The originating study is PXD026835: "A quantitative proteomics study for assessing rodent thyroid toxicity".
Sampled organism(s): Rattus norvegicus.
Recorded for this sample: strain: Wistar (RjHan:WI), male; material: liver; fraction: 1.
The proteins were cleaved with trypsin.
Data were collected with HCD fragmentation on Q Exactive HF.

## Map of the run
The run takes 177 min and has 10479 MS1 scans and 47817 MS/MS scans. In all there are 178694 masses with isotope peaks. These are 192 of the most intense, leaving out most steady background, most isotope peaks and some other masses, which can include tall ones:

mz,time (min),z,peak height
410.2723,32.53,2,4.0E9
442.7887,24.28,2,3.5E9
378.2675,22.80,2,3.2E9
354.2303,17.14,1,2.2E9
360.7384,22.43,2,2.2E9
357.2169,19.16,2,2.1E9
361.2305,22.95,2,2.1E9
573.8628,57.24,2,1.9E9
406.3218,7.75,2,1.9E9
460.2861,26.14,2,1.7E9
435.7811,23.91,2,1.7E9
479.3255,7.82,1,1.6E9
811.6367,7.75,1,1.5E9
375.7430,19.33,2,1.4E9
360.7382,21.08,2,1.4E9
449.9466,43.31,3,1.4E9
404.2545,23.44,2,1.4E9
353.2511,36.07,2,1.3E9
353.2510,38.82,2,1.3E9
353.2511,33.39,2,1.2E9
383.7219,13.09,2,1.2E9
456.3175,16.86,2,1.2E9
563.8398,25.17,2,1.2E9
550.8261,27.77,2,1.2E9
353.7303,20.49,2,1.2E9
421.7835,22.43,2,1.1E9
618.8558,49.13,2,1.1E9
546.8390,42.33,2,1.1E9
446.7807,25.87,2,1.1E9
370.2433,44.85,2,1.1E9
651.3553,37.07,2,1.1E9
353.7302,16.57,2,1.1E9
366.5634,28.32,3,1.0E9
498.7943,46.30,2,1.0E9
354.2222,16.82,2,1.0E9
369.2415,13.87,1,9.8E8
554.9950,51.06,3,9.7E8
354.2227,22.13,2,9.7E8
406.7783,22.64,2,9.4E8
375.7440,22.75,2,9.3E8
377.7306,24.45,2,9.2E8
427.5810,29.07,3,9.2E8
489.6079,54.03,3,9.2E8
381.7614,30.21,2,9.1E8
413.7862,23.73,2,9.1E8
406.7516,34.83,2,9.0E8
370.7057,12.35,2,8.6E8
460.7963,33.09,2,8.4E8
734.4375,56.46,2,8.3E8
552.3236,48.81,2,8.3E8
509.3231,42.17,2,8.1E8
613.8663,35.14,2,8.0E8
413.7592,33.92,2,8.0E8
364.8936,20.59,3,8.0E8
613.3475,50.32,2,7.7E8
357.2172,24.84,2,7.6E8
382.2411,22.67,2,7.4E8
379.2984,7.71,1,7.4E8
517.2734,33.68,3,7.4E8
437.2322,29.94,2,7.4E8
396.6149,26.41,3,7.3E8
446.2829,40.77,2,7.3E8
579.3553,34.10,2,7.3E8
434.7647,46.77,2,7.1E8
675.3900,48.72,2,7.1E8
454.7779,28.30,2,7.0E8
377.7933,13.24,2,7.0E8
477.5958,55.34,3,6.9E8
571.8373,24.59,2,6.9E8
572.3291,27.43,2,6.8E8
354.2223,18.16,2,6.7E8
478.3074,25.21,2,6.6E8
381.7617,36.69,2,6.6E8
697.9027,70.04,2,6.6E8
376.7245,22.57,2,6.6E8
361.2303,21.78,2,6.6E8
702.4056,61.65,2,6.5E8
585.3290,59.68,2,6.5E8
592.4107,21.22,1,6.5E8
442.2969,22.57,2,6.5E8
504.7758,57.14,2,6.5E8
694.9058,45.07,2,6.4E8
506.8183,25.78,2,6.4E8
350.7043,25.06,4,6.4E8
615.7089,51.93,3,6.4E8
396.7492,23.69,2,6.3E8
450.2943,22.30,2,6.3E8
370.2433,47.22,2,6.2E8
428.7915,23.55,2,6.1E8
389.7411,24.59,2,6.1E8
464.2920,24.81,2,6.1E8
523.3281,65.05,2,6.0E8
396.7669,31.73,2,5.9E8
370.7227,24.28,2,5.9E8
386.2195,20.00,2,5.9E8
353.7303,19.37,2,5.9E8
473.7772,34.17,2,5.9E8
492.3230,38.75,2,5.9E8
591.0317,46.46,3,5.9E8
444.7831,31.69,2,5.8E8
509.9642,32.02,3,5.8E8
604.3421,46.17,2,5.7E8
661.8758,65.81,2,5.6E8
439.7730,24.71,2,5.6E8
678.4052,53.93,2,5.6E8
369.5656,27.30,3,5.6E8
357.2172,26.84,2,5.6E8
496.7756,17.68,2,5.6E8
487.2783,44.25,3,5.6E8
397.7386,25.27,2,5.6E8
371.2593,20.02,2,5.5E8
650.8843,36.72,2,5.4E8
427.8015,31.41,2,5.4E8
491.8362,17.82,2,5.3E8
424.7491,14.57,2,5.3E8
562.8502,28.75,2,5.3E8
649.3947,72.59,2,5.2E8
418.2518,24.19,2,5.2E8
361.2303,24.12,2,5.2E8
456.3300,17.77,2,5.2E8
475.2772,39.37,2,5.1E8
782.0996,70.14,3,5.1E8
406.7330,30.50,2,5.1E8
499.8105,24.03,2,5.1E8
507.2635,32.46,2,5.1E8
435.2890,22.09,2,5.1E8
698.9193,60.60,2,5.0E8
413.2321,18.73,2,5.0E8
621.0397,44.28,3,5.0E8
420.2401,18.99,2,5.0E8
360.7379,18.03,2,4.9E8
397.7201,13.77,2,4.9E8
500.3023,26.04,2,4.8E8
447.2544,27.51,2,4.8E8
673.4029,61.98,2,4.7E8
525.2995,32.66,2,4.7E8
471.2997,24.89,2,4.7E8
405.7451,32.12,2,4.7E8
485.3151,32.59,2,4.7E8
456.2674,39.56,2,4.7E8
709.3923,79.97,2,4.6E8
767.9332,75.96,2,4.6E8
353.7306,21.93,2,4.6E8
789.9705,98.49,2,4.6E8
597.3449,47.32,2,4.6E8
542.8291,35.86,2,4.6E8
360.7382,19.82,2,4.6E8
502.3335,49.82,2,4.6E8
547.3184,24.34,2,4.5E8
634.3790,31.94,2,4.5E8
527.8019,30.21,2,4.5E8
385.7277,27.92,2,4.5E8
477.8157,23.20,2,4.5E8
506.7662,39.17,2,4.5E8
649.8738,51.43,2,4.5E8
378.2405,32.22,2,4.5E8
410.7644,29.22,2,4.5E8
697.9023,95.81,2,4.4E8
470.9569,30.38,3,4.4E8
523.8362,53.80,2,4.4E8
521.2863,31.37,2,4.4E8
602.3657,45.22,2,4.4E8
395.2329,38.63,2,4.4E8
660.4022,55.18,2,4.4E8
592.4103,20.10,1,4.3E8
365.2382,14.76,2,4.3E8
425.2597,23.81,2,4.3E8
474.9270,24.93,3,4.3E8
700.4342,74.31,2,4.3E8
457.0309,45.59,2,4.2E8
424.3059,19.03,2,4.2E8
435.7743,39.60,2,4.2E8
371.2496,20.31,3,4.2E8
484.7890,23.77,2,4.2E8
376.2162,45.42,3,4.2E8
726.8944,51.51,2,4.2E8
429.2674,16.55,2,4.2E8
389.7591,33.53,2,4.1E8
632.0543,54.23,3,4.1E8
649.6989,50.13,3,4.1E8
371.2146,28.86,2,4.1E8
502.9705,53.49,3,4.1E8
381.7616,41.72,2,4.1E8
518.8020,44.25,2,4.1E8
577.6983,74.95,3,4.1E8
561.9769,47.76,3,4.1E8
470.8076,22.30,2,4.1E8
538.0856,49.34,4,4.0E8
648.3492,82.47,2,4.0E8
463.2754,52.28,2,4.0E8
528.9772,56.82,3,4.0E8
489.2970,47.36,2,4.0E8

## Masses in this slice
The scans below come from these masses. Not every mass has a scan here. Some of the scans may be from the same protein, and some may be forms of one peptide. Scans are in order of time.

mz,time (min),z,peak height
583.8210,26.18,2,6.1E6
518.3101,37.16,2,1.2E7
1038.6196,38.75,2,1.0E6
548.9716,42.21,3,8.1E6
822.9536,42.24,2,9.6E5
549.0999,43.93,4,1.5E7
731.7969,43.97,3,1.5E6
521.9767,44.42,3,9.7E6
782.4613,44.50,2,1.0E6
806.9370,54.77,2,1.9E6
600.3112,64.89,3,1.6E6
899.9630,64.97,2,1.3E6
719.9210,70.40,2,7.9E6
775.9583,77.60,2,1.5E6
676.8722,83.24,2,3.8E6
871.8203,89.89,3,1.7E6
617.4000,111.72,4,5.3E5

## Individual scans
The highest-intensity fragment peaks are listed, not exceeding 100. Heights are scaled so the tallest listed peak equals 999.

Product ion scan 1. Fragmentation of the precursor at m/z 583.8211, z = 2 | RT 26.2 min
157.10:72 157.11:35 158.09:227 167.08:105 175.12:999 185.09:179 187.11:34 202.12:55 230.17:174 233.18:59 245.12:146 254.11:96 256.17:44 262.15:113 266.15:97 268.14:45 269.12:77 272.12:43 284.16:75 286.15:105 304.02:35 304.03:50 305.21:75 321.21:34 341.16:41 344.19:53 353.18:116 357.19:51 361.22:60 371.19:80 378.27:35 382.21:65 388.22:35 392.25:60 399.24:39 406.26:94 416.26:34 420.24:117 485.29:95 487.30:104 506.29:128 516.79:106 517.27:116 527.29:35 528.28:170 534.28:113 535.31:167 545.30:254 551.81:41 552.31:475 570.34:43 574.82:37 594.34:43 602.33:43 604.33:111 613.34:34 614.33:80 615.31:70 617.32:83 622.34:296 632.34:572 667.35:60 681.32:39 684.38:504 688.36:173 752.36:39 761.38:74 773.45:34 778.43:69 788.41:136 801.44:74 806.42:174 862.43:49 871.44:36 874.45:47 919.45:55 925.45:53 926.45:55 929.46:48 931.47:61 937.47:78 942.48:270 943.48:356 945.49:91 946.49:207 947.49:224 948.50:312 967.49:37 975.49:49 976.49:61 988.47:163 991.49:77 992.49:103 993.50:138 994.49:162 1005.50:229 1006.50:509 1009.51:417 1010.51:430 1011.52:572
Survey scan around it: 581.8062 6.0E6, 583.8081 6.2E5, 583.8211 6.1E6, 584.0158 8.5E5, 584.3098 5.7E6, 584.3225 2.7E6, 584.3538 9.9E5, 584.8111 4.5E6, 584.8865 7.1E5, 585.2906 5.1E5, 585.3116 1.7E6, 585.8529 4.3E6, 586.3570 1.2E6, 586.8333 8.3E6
Ranking:
* (tmtpro)-TESPSVSR: 0.99
Peak assignments:
| m/z | ion |
|---|---|
| 157.11 | y1-H2O |
| 158.09 | y1-NH3 |
| 175.12 | y1 |
| 245.12 | y2-NH3 |
| 254.11 | int. SPS-H2O |
| 262.15 | y2 |
| 266.15 | int. PSV-H2O |
| 272.12 | int. SPS |
| 284.16 | int. PSV |
| 305.21 | tag ion |
| 344.19 | y3-NH3 |
| 361.22 | y3 |
| 371.19 | int. SPSV |
| 378.27 | a1 |
| 406.26 | b1 |
| 527.29 | y5-H2O |
| 528.28 | y5-NH3 |
| 535.31 | b2 |
| 545.30 | y5 |
| 574.82 | p-H2O²⁺ |
| 594.34 | a3 |
| 604.33 | b3-H2O |
| 614.33 | y6-H2O |
| 615.31 | y6-NH3 |
| 622.34 | b3 |
| 632.34 | y6 |
| 761.38 | y7 |
| 778.43 | a5 |
| 788.41 | b5-H2O |
| 806.42 | b5 |

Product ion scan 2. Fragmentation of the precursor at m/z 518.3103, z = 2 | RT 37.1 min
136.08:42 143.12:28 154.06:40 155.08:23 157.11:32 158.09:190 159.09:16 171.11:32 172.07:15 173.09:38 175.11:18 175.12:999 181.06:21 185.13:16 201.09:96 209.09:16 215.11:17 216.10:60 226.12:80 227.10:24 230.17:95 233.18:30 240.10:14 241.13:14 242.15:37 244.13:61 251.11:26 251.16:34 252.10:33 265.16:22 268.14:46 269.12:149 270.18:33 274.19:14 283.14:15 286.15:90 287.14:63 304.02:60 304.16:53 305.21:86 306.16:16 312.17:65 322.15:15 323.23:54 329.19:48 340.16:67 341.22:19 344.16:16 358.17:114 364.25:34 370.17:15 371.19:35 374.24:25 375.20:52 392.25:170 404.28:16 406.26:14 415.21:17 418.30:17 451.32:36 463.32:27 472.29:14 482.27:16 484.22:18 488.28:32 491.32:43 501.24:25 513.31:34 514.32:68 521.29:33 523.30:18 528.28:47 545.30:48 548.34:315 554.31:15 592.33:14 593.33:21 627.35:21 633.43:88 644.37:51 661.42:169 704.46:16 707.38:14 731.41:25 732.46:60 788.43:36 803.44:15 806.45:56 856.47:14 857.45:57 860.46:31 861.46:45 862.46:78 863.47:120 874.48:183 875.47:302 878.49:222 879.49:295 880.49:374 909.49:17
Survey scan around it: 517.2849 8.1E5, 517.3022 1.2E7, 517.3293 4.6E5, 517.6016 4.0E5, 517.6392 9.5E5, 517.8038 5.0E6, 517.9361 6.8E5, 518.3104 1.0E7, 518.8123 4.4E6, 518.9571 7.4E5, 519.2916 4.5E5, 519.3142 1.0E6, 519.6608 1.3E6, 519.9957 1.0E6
Ranking:
* (tmtpro)-SVGLAER: 0.99
Peak assignments:
| m/z | ion |
|---|---|
| 157.11 | y1-H2O |
| 158.09 | y1-NH3 |
| 175.12 | y1 |
| 242.15 | int. GLA |
| 270.18 | int. VGL |
| 286.15 | y2-H2O |
| 287.14 | y2-NH3 |
| 304.16 | y2 |
| 305.21 | tag ion |
| 341.22 | int. VGLA |
| 358.17 | y3-NH3 |
| 364.25 | a1 |
| 371.19 | int. GLAE |
| 375.20 | y3 |
| 392.25 | b1 |
| 463.32 | a2 |
| 488.28 | y4 |
| 491.32 | b2 |
| 528.28 | y5-NH3 |
| 545.30 | y5 |
| 548.34 | b3 |
| 627.35 | y6-NH3 |
| 633.43 | a4 |
| 644.37 | y6 |
| 661.42 | b4 |
| 704.46 | a5 |
| 732.46 | b5 |

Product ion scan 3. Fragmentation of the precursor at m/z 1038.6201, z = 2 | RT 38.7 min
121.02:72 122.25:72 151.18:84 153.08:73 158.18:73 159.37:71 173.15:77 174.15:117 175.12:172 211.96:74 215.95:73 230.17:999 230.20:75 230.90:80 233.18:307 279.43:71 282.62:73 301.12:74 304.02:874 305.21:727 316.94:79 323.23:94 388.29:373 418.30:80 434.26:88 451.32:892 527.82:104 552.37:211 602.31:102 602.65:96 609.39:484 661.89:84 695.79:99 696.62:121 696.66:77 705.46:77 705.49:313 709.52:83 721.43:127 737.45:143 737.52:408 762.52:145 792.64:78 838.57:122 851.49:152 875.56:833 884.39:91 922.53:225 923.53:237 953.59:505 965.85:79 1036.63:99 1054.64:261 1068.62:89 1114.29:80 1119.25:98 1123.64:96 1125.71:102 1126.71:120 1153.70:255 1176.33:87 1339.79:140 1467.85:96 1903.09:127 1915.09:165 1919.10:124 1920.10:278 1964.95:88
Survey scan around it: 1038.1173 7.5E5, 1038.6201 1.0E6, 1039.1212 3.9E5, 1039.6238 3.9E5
Ranking:
* (tmtpro)-K(tmtpro)TDTVANQGTK(tmtpro) via the M+1 peak: 0.90
Peak assignments:
| m/z | ion |
|---|---|
| 305.21 | tag ion |
| 451.32 | y1 |
| 552.37 | y2 |
| 609.39 | y3 |
| 709.52 | a1 |
| 737.45 | y4 |
| 737.52 | b1 |
| 838.57 | b2 |
| 851.49 | y5 |
| 922.53 | y6 |
| 923.53 | y6 isotope |
| 953.59 | b3 |
| 1036.63 | b4-H2O |
| 1054.64 | b4 |
| 1125.71 | a5 |
| 1126.71 | a5 isotope |
| 1153.70 | b5 |

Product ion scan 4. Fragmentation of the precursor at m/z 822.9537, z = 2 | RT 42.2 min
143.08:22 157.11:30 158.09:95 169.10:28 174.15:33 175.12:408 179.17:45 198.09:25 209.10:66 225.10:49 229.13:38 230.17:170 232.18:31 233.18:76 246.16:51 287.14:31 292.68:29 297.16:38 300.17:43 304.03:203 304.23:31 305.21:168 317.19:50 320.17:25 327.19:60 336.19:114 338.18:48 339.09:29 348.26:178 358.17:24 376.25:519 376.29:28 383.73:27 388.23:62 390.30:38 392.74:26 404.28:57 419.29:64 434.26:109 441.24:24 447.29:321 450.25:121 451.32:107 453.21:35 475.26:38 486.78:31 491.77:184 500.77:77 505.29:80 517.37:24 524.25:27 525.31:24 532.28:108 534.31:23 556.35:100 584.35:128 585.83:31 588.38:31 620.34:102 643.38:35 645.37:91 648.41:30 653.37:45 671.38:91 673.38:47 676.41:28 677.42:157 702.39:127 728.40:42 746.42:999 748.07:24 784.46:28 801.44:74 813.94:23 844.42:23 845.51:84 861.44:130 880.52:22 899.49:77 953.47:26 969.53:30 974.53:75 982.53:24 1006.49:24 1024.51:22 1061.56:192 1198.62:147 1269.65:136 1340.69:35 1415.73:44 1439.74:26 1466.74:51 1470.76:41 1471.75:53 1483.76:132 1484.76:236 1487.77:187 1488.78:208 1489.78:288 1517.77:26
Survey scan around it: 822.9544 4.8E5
Ranking:
* (tmtpro)-AAHSIDTLGSAAAR: 0.99
Peak assignments:
| m/z | ion |
|---|---|
| 143.08 | int. AA |
| 157.11 | y1-H2O |
| 158.09 | y1-NH3 |
| 175.12 | y1 |
| 209.10 | int. AH |
| 225.10 | int. HS |
| 229.13 | y2-NH3 |
| 246.16 | y2 |
| 287.14 | int. GSAA |
| 300.17 | y3-NH3 |
| 305.21 | tag ion |
| 317.19 | y3 |
| 320.17 | int. HSI-H2O |
| 338.18 | int. HSI |
| 348.26 | a1 |
| 376.25 | b1 |
| 388.23 | y4 |
| 419.29 | a2 |
| 447.29 | b2 |
| 453.21 | int. HSID |
| 475.26 | y5 |
| 491.77 | b7-H2O²⁺ |
| 500.77 | b7²⁺ |
| 532.28 | y6 |
| 556.35 | a3 |
| 584.35 | b3 |
| 585.83 | b9²⁺ |
| 620.34 | b10-H2O²⁺ |
| 643.38 | a4 |
| 645.37 | y7 |
| 653.37 | b4-H2O |
| 671.38 | b4 |
| 728.40 | y8-H2O |
| 746.42 | y8 |
| 784.46 | b5 |
| 813.94 | p-H2O²⁺ |
| 844.42 | y9-NH3 |
| 861.44 | y9 |
| 899.49 | b6 |
| 974.53 | y10 |
| 982.53 | b7-H2O |
| 1061.56 | y11 |
| 1198.62 | y12 |
| 1269.65 | y13 |

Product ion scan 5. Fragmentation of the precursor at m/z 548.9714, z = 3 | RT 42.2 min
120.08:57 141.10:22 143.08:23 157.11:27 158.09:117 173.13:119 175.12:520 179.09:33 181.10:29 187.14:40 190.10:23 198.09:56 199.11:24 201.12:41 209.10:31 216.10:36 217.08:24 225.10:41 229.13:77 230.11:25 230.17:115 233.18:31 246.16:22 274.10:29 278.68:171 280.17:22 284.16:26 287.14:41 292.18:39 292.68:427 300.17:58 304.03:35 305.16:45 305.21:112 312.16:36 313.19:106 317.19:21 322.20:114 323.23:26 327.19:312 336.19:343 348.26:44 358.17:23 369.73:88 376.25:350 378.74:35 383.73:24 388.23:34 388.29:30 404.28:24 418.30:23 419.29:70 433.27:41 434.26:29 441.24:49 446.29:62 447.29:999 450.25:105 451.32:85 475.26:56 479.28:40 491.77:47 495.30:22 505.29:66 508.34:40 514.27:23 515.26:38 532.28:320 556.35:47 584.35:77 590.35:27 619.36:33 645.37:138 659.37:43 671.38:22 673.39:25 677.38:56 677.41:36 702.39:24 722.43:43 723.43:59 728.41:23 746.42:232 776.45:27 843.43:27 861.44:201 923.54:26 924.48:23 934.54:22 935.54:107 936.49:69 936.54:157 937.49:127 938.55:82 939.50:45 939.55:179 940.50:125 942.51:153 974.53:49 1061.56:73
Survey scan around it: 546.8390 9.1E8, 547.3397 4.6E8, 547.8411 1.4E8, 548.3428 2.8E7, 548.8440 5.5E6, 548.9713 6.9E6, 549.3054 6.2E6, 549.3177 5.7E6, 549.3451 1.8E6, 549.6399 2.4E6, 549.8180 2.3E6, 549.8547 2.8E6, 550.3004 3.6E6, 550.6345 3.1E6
Same neutral mass as scan 4, in a different charge state and at about the same time. The peaks in common include that scan's y4, y5, y6, y7, y8, y9, y10 and y11.
Ranking:
* (tmtpro)-AAHSIDTLGSAAAR: 0.99
Peak assignments:
| m/z | ion |
|---|---|
| 143.08 | int. AA |
| 157.11 | y1-H2O |
| 158.09 | y1-NH3 |
| 173.13 | int. SI-CO |
| 175.12 | y1 |
| 198.09 | int. GSA-H2O |
| 201.12 | int. SI |
| 209.10 | int. AH |
| 216.10 | int. GSA |
| 217.08 | int. DT |
| 225.10 | int. HS |
| 229.13 | y2-NH3 |
| 230.11 | int. SAA |
| 246.16 | y2 |
| 287.14 | int. GSAA |
| 292.68 | b3²⁺ |
| 300.17 | y3-NH3 |
| 305.21 | tag ion |
| 317.19 | y3 |
| 327.19 | b4-H2O²⁺ |
| 336.19 | b4²⁺ |
| 348.26 | a1 |
| 376.25 | b1 |
| 383.73 | b5-H2O²⁺ |
| 388.23 | y4 |
| 419.29 | a2 |
| 441.24 | b6-H2O²⁺ |
| 447.29 | b2 |
| 450.25 | b6²⁺ |
| 475.26 | y5 |
| 491.77 | b7-H2O²⁺ |
| 514.27 | y6-H2O |
| 515.26 | y6-NH3 |
| 532.28 | y6 |
| 556.35 | a3 |
| 584.35 | b3 |
| 645.37 | y7 |
| 671.38 | b4 |
| 728.41 | y8-H2O |
| 746.42 | y8 |
| 843.43 | y9-H2O |
| 861.44 | y9 |
| 974.53 | y10 |
| 1061.56 | y11 |

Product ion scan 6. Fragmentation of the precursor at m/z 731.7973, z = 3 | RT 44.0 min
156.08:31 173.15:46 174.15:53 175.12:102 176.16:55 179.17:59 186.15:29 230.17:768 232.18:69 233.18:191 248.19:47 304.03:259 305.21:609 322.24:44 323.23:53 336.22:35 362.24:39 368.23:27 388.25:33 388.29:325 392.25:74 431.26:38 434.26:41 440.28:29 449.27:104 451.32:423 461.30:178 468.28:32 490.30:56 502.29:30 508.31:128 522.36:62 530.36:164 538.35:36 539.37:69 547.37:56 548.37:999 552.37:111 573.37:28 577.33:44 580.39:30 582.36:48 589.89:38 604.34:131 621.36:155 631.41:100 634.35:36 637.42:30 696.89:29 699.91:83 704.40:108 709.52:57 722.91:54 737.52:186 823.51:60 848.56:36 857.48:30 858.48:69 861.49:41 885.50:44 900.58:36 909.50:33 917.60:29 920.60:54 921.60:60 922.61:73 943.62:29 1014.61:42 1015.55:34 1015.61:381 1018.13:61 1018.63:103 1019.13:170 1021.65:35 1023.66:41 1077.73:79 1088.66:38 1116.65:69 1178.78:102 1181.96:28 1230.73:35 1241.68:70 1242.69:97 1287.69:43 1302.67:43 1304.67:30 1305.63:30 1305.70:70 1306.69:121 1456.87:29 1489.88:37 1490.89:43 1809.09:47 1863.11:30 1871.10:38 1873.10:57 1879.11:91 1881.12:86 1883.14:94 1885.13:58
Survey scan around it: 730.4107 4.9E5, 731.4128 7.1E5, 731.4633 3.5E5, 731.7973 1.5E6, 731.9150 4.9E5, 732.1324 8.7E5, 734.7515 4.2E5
Ranking:
* (tmtpro)-K(tmtpro)YDTPK(tmtpro)PK(tmtpro): 0.99
Peak assignments:
| m/z | ion |
|---|---|
| 305.21 | tag ion |
| 451.32 | y1 |
| 508.31 | b3²⁺ |
| 530.36 | y2-H2O |
| 539.37 | y4²⁺ |
| 548.37 | y2 |
| 589.89 | y5²⁺ |
| 631.41 | int. TPK(tmtpro) |
| 709.52 | a1 |
| 737.52 | b1 |
| 823.51 | b6²⁺ |
| 900.58 | b2 |
| 1015.61 | b3 |
| 1077.73 | y4 |
| 1088.66 | a4 |
| 1116.65 | b4 |
| 1178.78 | y5 |
| 1456.87 | y7 |

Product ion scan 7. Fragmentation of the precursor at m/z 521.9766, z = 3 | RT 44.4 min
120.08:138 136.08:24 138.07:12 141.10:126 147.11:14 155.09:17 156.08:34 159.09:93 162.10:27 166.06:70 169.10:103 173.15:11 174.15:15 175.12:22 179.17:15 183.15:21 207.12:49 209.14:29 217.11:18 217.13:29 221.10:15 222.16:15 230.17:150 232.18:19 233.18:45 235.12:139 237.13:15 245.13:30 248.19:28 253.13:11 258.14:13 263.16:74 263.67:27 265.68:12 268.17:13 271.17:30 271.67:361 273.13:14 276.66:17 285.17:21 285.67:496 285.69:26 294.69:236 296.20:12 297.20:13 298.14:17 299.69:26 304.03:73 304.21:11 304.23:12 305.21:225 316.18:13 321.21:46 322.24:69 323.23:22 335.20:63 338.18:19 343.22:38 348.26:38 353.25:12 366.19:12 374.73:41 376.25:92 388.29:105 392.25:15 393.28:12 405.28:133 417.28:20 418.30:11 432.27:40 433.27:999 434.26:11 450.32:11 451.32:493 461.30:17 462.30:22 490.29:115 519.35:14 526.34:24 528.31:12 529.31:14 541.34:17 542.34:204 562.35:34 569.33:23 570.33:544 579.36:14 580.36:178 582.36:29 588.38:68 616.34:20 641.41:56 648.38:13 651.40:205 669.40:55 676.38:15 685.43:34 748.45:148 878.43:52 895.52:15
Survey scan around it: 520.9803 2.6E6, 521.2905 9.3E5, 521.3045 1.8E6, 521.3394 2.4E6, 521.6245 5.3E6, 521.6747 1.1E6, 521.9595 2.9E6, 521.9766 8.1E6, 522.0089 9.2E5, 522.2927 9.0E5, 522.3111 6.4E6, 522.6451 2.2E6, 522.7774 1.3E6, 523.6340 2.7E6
Ranking:
* (tmtpro)-QHVFPAEK(tmtpro): 0.99
Peak assignments:
| m/z | ion |
|---|---|
| 120.08 | immonium F |
| 141.10 | int. PA-CO |
| 169.10 | int. PA |
| 209.14 | int. HV-CO |
| 217.13 | int. FP-CO |
| 237.13 | int. HV |
| 245.13 | int. FP |
| 276.66 | b2-H2O²⁺ |
| 285.67 | b2²⁺ |
| 298.14 | int. PAE |
| 305.21 | tag ion |
| 335.20 | b3²⁺ |
| 374.73 | y4²⁺ |
| 405.28 | a1 |
| 433.27 | b1 |
| 451.32 | y1 |
| 542.34 | a2 |
| 562.35 | y2-H2O |
| 570.33 | b2 |
| 580.36 | y2 |
| 641.41 | a3 |
| 651.40 | y3 |
| 669.40 | b3 |
| 748.45 | y4 |
| 895.52 | y5 |

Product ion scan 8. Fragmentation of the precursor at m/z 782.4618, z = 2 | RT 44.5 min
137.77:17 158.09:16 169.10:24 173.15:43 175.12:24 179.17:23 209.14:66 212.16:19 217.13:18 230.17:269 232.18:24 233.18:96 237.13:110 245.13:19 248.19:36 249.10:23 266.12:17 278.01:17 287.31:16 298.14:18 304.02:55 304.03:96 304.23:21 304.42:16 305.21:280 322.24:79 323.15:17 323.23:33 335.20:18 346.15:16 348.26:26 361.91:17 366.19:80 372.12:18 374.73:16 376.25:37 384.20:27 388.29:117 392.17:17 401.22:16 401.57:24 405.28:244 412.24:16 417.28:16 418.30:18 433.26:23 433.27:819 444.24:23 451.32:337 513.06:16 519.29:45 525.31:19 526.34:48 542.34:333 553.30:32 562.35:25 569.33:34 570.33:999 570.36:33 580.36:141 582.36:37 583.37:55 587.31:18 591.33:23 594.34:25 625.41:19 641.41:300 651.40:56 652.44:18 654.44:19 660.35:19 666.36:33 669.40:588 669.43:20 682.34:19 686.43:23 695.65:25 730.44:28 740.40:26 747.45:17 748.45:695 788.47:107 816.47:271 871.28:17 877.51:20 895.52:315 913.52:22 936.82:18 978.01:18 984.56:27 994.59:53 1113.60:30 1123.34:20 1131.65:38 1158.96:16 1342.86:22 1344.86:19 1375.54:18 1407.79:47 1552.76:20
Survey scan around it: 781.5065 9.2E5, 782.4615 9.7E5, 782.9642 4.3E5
The same neutral mass as scan 7, in a different charge state and at about the same time. Recurring here: that scan's b2, b3, y1, y2, y3, y4, y4²⁺ and y5.
Ranking:
* (tmtpro)-QHVFPAEK(tmtpro): 0.99
Peak assignments:
| m/z | ion |
|---|---|
| 169.10 | int. PA |
| 209.14 | int. HV-CO |
| 217.13 | int. FP-CO |
| 237.13 | int. HV |
| 245.13 | int. FP |
| 298.14 | int. PAE |
| 305.21 | tag ion |
| 374.73 | y4²⁺ |
| 384.20 | int. HVF |
| 405.28 | a1 |
| 433.27 | b1 |
| 451.32 | y1 |
| 542.34 | a2 |
| 553.30 | b2-NH3 |
| 562.35 | y2-H2O |
| 570.33 | b2 |
| 580.36 | y2 |
| 641.41 | a3 |
| 651.40 | y3 |
| 669.40 | b3 |
| 730.44 | y4-H2O |
| 748.45 | y4 |
| 788.47 | a4 |
| 816.47 | b4 |
| 877.51 | y5-H2O |
| 895.52 | y5 |
| 913.52 | b5 |
| 984.56 | b6 |
| 994.59 | y6 |
| 1113.60 | b7 |
| 1131.65 | y7 |

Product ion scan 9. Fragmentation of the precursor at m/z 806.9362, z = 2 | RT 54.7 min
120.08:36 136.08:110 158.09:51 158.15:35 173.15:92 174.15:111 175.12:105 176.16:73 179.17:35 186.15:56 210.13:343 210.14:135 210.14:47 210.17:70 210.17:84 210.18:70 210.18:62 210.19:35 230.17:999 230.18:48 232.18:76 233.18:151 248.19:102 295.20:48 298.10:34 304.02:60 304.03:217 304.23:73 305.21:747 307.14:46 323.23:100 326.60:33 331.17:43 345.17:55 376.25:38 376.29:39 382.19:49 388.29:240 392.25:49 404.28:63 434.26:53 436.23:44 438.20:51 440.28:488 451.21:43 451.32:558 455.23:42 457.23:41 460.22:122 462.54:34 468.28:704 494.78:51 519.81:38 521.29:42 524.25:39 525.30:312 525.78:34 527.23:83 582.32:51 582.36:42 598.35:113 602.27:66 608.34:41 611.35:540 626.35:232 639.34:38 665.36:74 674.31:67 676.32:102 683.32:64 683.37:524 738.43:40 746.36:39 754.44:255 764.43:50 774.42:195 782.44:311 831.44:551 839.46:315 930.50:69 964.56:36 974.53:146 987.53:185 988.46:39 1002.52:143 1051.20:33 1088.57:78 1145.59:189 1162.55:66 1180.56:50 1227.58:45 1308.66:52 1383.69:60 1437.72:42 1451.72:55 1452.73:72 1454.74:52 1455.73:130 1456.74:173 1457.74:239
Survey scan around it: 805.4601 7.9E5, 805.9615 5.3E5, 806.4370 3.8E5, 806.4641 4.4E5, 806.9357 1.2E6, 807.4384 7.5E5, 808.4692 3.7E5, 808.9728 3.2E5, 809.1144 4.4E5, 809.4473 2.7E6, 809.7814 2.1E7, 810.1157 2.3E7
Ranking:
* (tmtpro)-YGTGVGYC(cam)K(tmtpro): 0.99
Peak assignments:
| m/z | ion |
|---|---|
| 136.08 | immonium Y |
| 305.21 | tag ion |
| 440.28 | a1 |
| 451.32 | y1 |
| 468.28 | b1 |
| 525.30 | b2 |
| 598.35 | a3 |
| 608.34 | b3-H2O |
| 611.35 | y2 |
| 626.35 | b3 |
| 665.36 | b4-H2O |
| 683.37 | b4 |
| 754.44 | a5 |
| 774.42 | y3 |
| 782.44 | b5 |
| 831.44 | y4 |
| 839.46 | b6 |
| 930.50 | y5 |
| 974.53 | a7 |
| 987.53 | y6 |
| 1002.52 | b7 |
| 1088.57 | y7 |
| 1145.59 | y8 |
| 1162.55 | b8 |

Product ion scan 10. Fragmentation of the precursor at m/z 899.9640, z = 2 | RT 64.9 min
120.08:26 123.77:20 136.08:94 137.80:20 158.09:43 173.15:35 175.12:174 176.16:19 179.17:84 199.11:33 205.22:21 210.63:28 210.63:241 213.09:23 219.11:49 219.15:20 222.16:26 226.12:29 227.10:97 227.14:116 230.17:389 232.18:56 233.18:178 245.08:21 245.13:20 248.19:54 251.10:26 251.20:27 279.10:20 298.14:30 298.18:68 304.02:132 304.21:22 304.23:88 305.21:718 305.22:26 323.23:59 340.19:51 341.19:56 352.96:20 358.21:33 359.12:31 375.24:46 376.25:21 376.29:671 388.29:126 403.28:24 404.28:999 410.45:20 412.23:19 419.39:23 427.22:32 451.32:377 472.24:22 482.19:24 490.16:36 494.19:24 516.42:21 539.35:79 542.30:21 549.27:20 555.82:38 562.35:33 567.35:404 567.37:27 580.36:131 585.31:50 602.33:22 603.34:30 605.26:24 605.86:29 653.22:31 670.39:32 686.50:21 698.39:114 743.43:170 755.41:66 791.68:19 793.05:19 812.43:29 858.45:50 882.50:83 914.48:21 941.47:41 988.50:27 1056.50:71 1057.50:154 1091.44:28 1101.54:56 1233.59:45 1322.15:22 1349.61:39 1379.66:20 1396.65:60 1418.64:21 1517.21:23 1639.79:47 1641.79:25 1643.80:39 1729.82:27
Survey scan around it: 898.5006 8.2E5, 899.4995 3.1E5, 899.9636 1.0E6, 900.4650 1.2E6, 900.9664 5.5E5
Ranking:
* (tmtpro)-VYMGGEDYEK(tmtpro): 0.99
Peak assignments:
| m/z | ion |
|---|---|
| 136.08 | immonium Y |
| 245.08 | int. ED |
| 251.10 | int. DY-CO |
| 279.10 | int. DY |
| 305.21 | tag ion |
| 359.12 | int. GGED |
| 376.29 | a1 |
| 404.28 | b1 |
| 451.32 | y1 |
| 539.35 | a2 |
| 562.35 | y2-H2O |
| 567.35 | b2 |
| 580.36 | y2 |
| 670.39 | a3 |
| 698.39 | b3 |
| 743.43 | y3 |
| 755.41 | b4 |
| 812.43 | b5 |
| 858.45 | y4 |
| 941.47 | b6 |
| 1056.50 | b7 |
| 1101.54 | y7 |

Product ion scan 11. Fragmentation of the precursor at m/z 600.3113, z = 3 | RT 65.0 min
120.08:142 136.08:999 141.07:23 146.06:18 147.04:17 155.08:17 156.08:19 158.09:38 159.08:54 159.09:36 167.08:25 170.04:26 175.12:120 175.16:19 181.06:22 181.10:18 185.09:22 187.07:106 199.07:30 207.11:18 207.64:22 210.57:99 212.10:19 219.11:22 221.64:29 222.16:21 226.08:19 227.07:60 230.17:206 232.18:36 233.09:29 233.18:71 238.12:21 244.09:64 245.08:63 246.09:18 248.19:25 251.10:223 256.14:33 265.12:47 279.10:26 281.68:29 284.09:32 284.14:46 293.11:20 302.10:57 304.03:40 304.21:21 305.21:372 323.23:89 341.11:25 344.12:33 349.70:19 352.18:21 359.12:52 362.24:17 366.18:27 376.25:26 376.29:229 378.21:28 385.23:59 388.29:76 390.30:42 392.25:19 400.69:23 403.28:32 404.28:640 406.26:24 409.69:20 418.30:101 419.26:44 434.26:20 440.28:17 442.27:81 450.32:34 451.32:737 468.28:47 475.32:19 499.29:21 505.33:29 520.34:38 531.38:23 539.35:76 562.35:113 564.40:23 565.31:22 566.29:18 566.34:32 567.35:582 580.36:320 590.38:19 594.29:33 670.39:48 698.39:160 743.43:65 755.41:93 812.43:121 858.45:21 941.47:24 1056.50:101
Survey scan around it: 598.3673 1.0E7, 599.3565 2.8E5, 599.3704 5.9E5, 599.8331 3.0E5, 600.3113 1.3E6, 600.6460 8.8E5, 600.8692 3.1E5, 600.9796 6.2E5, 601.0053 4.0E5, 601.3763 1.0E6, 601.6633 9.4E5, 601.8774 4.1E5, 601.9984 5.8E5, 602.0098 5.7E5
Same neutral mass as scan 10, in a different charge state and at about the same time. Shared peaks include that scan's b4, b5, b6, b7, y1, y2, y3 and y4.
Ranking:
* (tmtpro)-VYMGGEDYEK(tmtpro): 0.99
Peak assignments:
| m/z | ion |
|---|---|
| 136.08 | immonium Y |
| 159.08 | int. GE-CO |
| 187.07 | int. GE |
| 226.08 | int. GGE-H2O |
| 227.07 | int. ED-H2O |
| 244.09 | int. GGE |
| 245.08 | int. ED |
| 246.09 | int. MGG |
| 251.10 | int. DY-CO |
| 265.12 | int. YE-CO |
| 279.10 | int. DY |
| 281.68 | y2-H2O²⁺ |
| 284.09 | int. GED-H2O |
| 293.11 | int. YE |
| 302.10 | int. GED |
| 305.21 | tag ion |
| 359.12 | int. GGED |
| 376.29 | a1 |
| 404.28 | b1 |
| 451.32 | y1 |
| 539.35 | a2 |
| 562.35 | y2-H2O |
| 567.35 | b2 |
| 580.36 | y2 |
| 670.39 | a3 |
| 698.39 | b3 |
| 743.43 | y3 |
| 755.41 | b4 |
| 812.43 | b5 |
| 858.45 | y4 |
| 941.47 | b6 |
| 1056.50 | b7 |

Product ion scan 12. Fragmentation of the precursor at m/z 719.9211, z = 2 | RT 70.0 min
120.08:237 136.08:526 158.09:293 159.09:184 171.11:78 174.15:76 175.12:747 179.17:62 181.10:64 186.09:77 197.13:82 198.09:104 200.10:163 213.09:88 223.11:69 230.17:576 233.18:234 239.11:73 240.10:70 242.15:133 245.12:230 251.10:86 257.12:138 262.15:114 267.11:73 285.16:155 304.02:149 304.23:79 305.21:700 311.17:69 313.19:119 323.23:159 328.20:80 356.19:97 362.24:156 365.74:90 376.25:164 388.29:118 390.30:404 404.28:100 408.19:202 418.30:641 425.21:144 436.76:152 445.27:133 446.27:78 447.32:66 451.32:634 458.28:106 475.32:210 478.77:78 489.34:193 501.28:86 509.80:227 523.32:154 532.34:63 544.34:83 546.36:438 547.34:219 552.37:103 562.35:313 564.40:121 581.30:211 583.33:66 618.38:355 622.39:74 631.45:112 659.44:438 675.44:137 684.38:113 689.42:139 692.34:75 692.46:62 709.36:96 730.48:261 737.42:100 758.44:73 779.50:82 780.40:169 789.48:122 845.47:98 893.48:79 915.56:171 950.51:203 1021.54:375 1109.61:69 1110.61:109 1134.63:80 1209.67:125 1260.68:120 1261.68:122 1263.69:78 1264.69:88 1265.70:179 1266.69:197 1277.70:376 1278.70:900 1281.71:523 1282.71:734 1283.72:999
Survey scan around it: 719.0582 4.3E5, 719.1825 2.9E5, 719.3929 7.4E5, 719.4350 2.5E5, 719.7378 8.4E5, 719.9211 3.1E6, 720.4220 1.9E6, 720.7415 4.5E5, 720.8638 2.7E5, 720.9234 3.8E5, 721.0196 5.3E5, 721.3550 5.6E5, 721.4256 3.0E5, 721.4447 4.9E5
Ranking:
* (tmtpro)-LAGIAQGVYSR: 0.99
Peak assignments:
| m/z | ion |
|---|---|
| 136.08 | immonium Y |
| 158.09 | y1-NH3 |
| 175.12 | y1 |
| 242.15 | int. AGI |
| 245.12 | y2-NH3 |
| 257.12 | int. AQG |
| 262.15 | y2 |
| 285.16 | int. QGV |
| 305.21 | tag ion |
| 313.19 | int. IAQ |
| 356.19 | int. AQGV |
| 390.30 | a1 |
| 408.19 | y3-NH3 |
| 418.30 | b1 |
| 425.21 | y3 |
| 489.34 | b2 |
| 546.36 | b3 |
| 581.30 | y5 |
| 631.45 | a4 |
| 659.44 | b4 |
| 692.34 | y6-NH3 |
| 709.36 | y6 |
| 730.48 | b5 |
| 780.40 | y7 |
| 893.48 | y8 |
| 915.56 | b7 |
| 950.51 | y9 |
| 1021.54 | y10 |

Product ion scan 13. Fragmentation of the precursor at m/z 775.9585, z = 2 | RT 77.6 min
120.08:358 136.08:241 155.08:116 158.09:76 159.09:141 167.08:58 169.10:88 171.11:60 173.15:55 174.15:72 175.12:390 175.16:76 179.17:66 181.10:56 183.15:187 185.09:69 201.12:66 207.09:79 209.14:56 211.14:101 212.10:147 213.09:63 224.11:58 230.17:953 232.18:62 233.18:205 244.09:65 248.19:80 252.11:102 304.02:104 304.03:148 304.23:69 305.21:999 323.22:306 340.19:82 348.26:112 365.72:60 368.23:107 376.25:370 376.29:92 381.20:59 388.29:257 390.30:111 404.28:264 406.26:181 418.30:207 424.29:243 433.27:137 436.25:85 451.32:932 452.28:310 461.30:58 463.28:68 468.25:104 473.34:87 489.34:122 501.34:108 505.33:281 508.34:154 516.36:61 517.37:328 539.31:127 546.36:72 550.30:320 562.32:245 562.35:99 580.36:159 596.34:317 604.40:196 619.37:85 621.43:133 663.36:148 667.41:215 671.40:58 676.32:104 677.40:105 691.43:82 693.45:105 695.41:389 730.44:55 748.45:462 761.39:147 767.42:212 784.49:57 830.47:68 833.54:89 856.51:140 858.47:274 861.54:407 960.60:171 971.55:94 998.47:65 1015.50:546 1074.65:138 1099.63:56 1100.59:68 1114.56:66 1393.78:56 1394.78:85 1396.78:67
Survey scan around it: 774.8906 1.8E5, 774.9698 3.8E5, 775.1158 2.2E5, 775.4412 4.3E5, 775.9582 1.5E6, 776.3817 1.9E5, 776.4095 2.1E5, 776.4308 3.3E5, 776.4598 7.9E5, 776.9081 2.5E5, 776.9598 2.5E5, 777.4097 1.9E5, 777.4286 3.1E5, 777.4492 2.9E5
Ranking:
* (tmtpro)-FSGVYLEK(tmtpro): 0.99
Peak assignments:
| m/z | ion |
|---|---|
| 120.08 | immonium F |
| 136.08 | immonium Y |
| 305.21 | tag ion |
| 424.29 | a1 |
| 451.32 | y1 |
| 452.28 | b1 |
| 539.31 | b2 |
| 562.35 | y2-H2O |
| 580.36 | y2 |
| 596.34 | b3 |
| 667.41 | a4 |
| 677.40 | b4-H2O |
| 693.45 | y3 |
| 695.41 | b4 |
| 830.47 | a5 |
| 856.51 | y4 |
| 858.47 | b5 |
| 971.55 | b6 |
| 1099.63 | y7 |
| 1100.59 | b7 |

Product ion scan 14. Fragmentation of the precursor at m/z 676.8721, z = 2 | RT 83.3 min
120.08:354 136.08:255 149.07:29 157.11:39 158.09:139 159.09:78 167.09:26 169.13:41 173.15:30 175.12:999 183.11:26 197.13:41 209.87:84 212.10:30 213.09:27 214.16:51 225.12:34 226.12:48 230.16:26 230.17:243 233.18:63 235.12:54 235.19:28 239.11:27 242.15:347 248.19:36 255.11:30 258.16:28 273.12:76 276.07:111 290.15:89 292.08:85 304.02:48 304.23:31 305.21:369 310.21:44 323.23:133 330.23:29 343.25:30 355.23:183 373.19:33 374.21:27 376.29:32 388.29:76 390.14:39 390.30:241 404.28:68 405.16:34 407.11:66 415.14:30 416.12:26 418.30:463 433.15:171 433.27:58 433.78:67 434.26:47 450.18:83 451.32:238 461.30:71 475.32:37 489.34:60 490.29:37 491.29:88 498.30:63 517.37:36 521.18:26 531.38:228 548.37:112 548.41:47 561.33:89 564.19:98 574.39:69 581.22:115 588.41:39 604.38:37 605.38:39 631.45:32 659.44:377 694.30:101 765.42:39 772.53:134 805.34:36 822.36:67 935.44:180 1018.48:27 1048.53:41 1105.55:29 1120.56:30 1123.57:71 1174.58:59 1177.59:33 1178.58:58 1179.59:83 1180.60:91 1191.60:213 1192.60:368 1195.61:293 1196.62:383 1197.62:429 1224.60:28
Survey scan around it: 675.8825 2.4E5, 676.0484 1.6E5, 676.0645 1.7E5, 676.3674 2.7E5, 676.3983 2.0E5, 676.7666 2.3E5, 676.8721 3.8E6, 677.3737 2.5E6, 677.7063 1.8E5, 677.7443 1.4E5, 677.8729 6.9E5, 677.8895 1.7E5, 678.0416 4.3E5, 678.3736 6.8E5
Ranking:
* (tmtpro)-ILQIMC(cam)DR: 0.99
Peak assignments:
| m/z | ion |
|---|---|
| 157.11 | y1-H2O |
| 158.09 | y1-NH3 |
| 175.12 | y1 |
| 273.12 | y2-NH3 |
| 290.15 | y2 |
| 305.21 | tag ion |
| 355.23 | int. LQI |
| 373.19 | int. QIM |
| 390.30 | a1 |
| 405.16 | int. IMC(cam) |
| 407.11 | int. MC(cam)D |
| 418.30 | b1 |
| 433.15 | y3-NH3 |
| 450.18 | y3 |
| 531.38 | b2 |
| 564.19 | y4-NH3 |
| 581.22 | y4 |
| 631.45 | a3 |
| 659.44 | b3 |
| 694.30 | y5 |
| 772.53 | b4 |
| 805.34 | y6-NH3 |
| 822.36 | y6 |
| 935.44 | y7 |

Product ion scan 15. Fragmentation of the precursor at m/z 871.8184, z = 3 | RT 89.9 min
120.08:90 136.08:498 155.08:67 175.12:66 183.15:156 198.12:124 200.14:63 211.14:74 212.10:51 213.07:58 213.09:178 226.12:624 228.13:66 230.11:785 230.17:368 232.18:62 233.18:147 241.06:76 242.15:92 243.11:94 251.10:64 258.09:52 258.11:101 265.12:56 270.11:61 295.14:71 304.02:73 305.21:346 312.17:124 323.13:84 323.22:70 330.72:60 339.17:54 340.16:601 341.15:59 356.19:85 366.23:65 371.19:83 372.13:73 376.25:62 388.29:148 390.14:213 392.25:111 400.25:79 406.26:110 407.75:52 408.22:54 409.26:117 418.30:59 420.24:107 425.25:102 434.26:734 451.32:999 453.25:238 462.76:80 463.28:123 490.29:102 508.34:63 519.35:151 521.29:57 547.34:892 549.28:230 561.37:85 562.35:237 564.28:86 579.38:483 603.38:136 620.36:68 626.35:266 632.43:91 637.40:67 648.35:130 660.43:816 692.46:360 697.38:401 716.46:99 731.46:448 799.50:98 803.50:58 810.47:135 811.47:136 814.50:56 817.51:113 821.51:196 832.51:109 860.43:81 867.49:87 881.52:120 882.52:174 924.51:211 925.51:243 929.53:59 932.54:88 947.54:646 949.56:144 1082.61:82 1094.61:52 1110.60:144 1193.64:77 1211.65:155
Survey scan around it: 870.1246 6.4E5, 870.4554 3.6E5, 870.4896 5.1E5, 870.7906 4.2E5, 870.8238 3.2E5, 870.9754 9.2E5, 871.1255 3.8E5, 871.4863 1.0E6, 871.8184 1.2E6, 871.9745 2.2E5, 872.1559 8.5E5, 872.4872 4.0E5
Ranking:
* (tmtpro)-EIIATDYTPQNLQELQK(tmtpro) via the M+1 peak: 0.90
* (tmtpro)-EIIATDYTPQN(deam)LQELQK(tmtpro): 0.10
Peak assignments (best match):
| m/z | ion |
|---|---|
| 136.08 | immonium Y |
| 198.12 | int. PQ-CO |
| 200.14 | int. NL-CO |
| 226.12 | int. PQ |
| 228.13 | int. NL |
| 230.11 | int. QE-CO |
| 242.15 | int. LQ |
| 243.11 | int. QN |
| 258.11 | int. QE |
| 265.12 | int. YT |
| 305.21 | tag ion |
| 340.16 | int. PQN |
| 356.19 | int. QNL |
| 371.19 | int. LQE |
| 406.26 | a1 |
| 434.26 | b1 |
| 451.32 | y1 |
| 453.25 | int. PQNL |
| 519.35 | a2 |
| 547.34 | b2 |
| 561.37 | y2-H2O |
| 562.35 | y2-NH3 |
| 579.38 | y2 |
| 632.43 | a3 |
| 660.43 | b3 |
| 692.46 | y3 |
| 731.46 | b4 |
| 803.50 | y4-H2O |
| 814.50 | b5-H2O |
| 821.51 | y4 |
| 832.51 | b5 |
| 929.53 | b6-H2O |
| 932.54 | y5-NH3 |
| 947.54 | b6 |
| 949.56 | y5 |
| 1082.61 | a7 |
| 1110.60 | b7 |
| 1193.64 | b8-H2O |
| 1211.65 | b8 |

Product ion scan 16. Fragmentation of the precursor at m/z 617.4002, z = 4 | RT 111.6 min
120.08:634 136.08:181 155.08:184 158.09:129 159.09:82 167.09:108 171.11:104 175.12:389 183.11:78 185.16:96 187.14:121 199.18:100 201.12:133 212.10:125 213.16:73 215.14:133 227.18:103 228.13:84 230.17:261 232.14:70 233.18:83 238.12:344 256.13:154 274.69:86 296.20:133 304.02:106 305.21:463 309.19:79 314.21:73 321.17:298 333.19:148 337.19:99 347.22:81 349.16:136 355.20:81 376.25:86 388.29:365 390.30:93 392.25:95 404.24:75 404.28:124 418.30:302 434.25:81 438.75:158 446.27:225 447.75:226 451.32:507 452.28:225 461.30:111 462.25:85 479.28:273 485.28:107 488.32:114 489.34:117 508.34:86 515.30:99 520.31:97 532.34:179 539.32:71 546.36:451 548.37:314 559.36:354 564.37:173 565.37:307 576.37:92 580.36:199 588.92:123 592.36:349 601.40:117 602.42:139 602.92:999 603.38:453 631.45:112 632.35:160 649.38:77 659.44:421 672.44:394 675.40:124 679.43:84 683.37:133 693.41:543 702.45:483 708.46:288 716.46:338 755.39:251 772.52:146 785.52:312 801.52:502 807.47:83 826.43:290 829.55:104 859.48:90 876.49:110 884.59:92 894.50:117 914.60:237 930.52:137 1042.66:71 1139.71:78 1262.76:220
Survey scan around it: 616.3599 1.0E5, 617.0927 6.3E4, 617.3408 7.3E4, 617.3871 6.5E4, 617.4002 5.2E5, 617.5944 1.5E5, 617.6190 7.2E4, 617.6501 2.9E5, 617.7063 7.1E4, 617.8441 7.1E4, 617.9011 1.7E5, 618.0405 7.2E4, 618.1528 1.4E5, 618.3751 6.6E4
Ranking:
* (tmtpro)-LAGLLK(tmtpro)PGGHLVTLVTLR: 0.99
Peak assignments:
| m/z | ion |
|---|---|
| 158.09 | y1-NH3 |
| 175.12 | y1 |
| 212.10 | int. PGG |
| 296.20 | int. LVT-H2O |
| 305.21 | tag ion |
| 314.21 | int. LVT |
| 349.16 | int. PGGH |
| 390.30 | a1 |
| 418.30 | b1 |
| 462.25 | int. PGGHL |
| 488.32 | y4 |
| 489.34 | b2 |
| 546.36 | b3 |
| 601.40 | y5 |
| 602.92 | b6²⁺ |
| 631.45 | a4 |
| 659.44 | b4 |
| 702.45 | y6 |
| 708.46 | b9²⁺ |
| 772.52 | b5 |
| 801.52 | y7 |
| 914.60 | y8 |
| 1262.76 | y12 |

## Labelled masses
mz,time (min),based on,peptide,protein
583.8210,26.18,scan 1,(tmtpro)-TESPSVSR,Acad11
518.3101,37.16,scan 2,(tmtpro)-SVGLAER,Acad11
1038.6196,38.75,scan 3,(tmtpro)-K(tmtpro)TDTVANQGTK(tmtpro) via the M+1 peak,Rrbp1
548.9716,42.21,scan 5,(tmtpro)-AAHSIDTLGSAAAR,Acad11
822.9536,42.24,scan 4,(tmtpro)-AAHSIDTLGSAAAR,Acad11
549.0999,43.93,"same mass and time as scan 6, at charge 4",(tmtpro)-K(tmtpro)YDTPK(tmtpro)PK(tmtpro),Ssr2
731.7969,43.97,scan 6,(tmtpro)-K(tmtpro)YDTPK(tmtpro)PK(tmtpro),Ssr2
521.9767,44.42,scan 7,(tmtpro)-QHVFPAEK(tmtpro),Acad11
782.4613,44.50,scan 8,(tmtpro)-QHVFPAEK(tmtpro),Acad11
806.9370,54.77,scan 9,(tmtpro)-YGTGVGYC(cam)K(tmtpro),Acad11
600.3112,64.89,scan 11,(tmtpro)-VYMGGEDYEK(tmtpro),Inmt
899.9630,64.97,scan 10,(tmtpro)-VYMGGEDYEK(tmtpro),Inmt
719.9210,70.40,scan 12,(tmtpro)-LAGIAQGVYSR,Acad11
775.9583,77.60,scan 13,(tmtpro)-FSGVYLEK(tmtpro),Inmt
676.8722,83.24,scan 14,(tmtpro)-ILQIMC(cam)DR,Acad11
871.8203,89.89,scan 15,(tmtpro)-EIIATDYTPQNLQELQK(tmtpro) via the M+1 peak,Inmt
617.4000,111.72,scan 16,(tmtpro)-LAGLLK(tmtpro)PGGHLVTLVTLR,Inmt

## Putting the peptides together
- Scans 1, 2, 4, 5, 7, 8, 9, 12 and 14: 7 peptides of Acyl-CoA dehydrogenase family member 11 (Acad11, B3DMA2). These scans cover residues 167-175, 315-325, 391-398, 555-562, 638-652 and 690-703 of its 779 residues.
- Scans 10, 11, 13, 15 and 16: 4 peptides of Similar to indolethylamine N-methyltransferase, isoform CRA_a (Inmt, A6K0X3). These scans cover residues 5-14, 81-97, 184-201 and 212-219 of its 264 residues.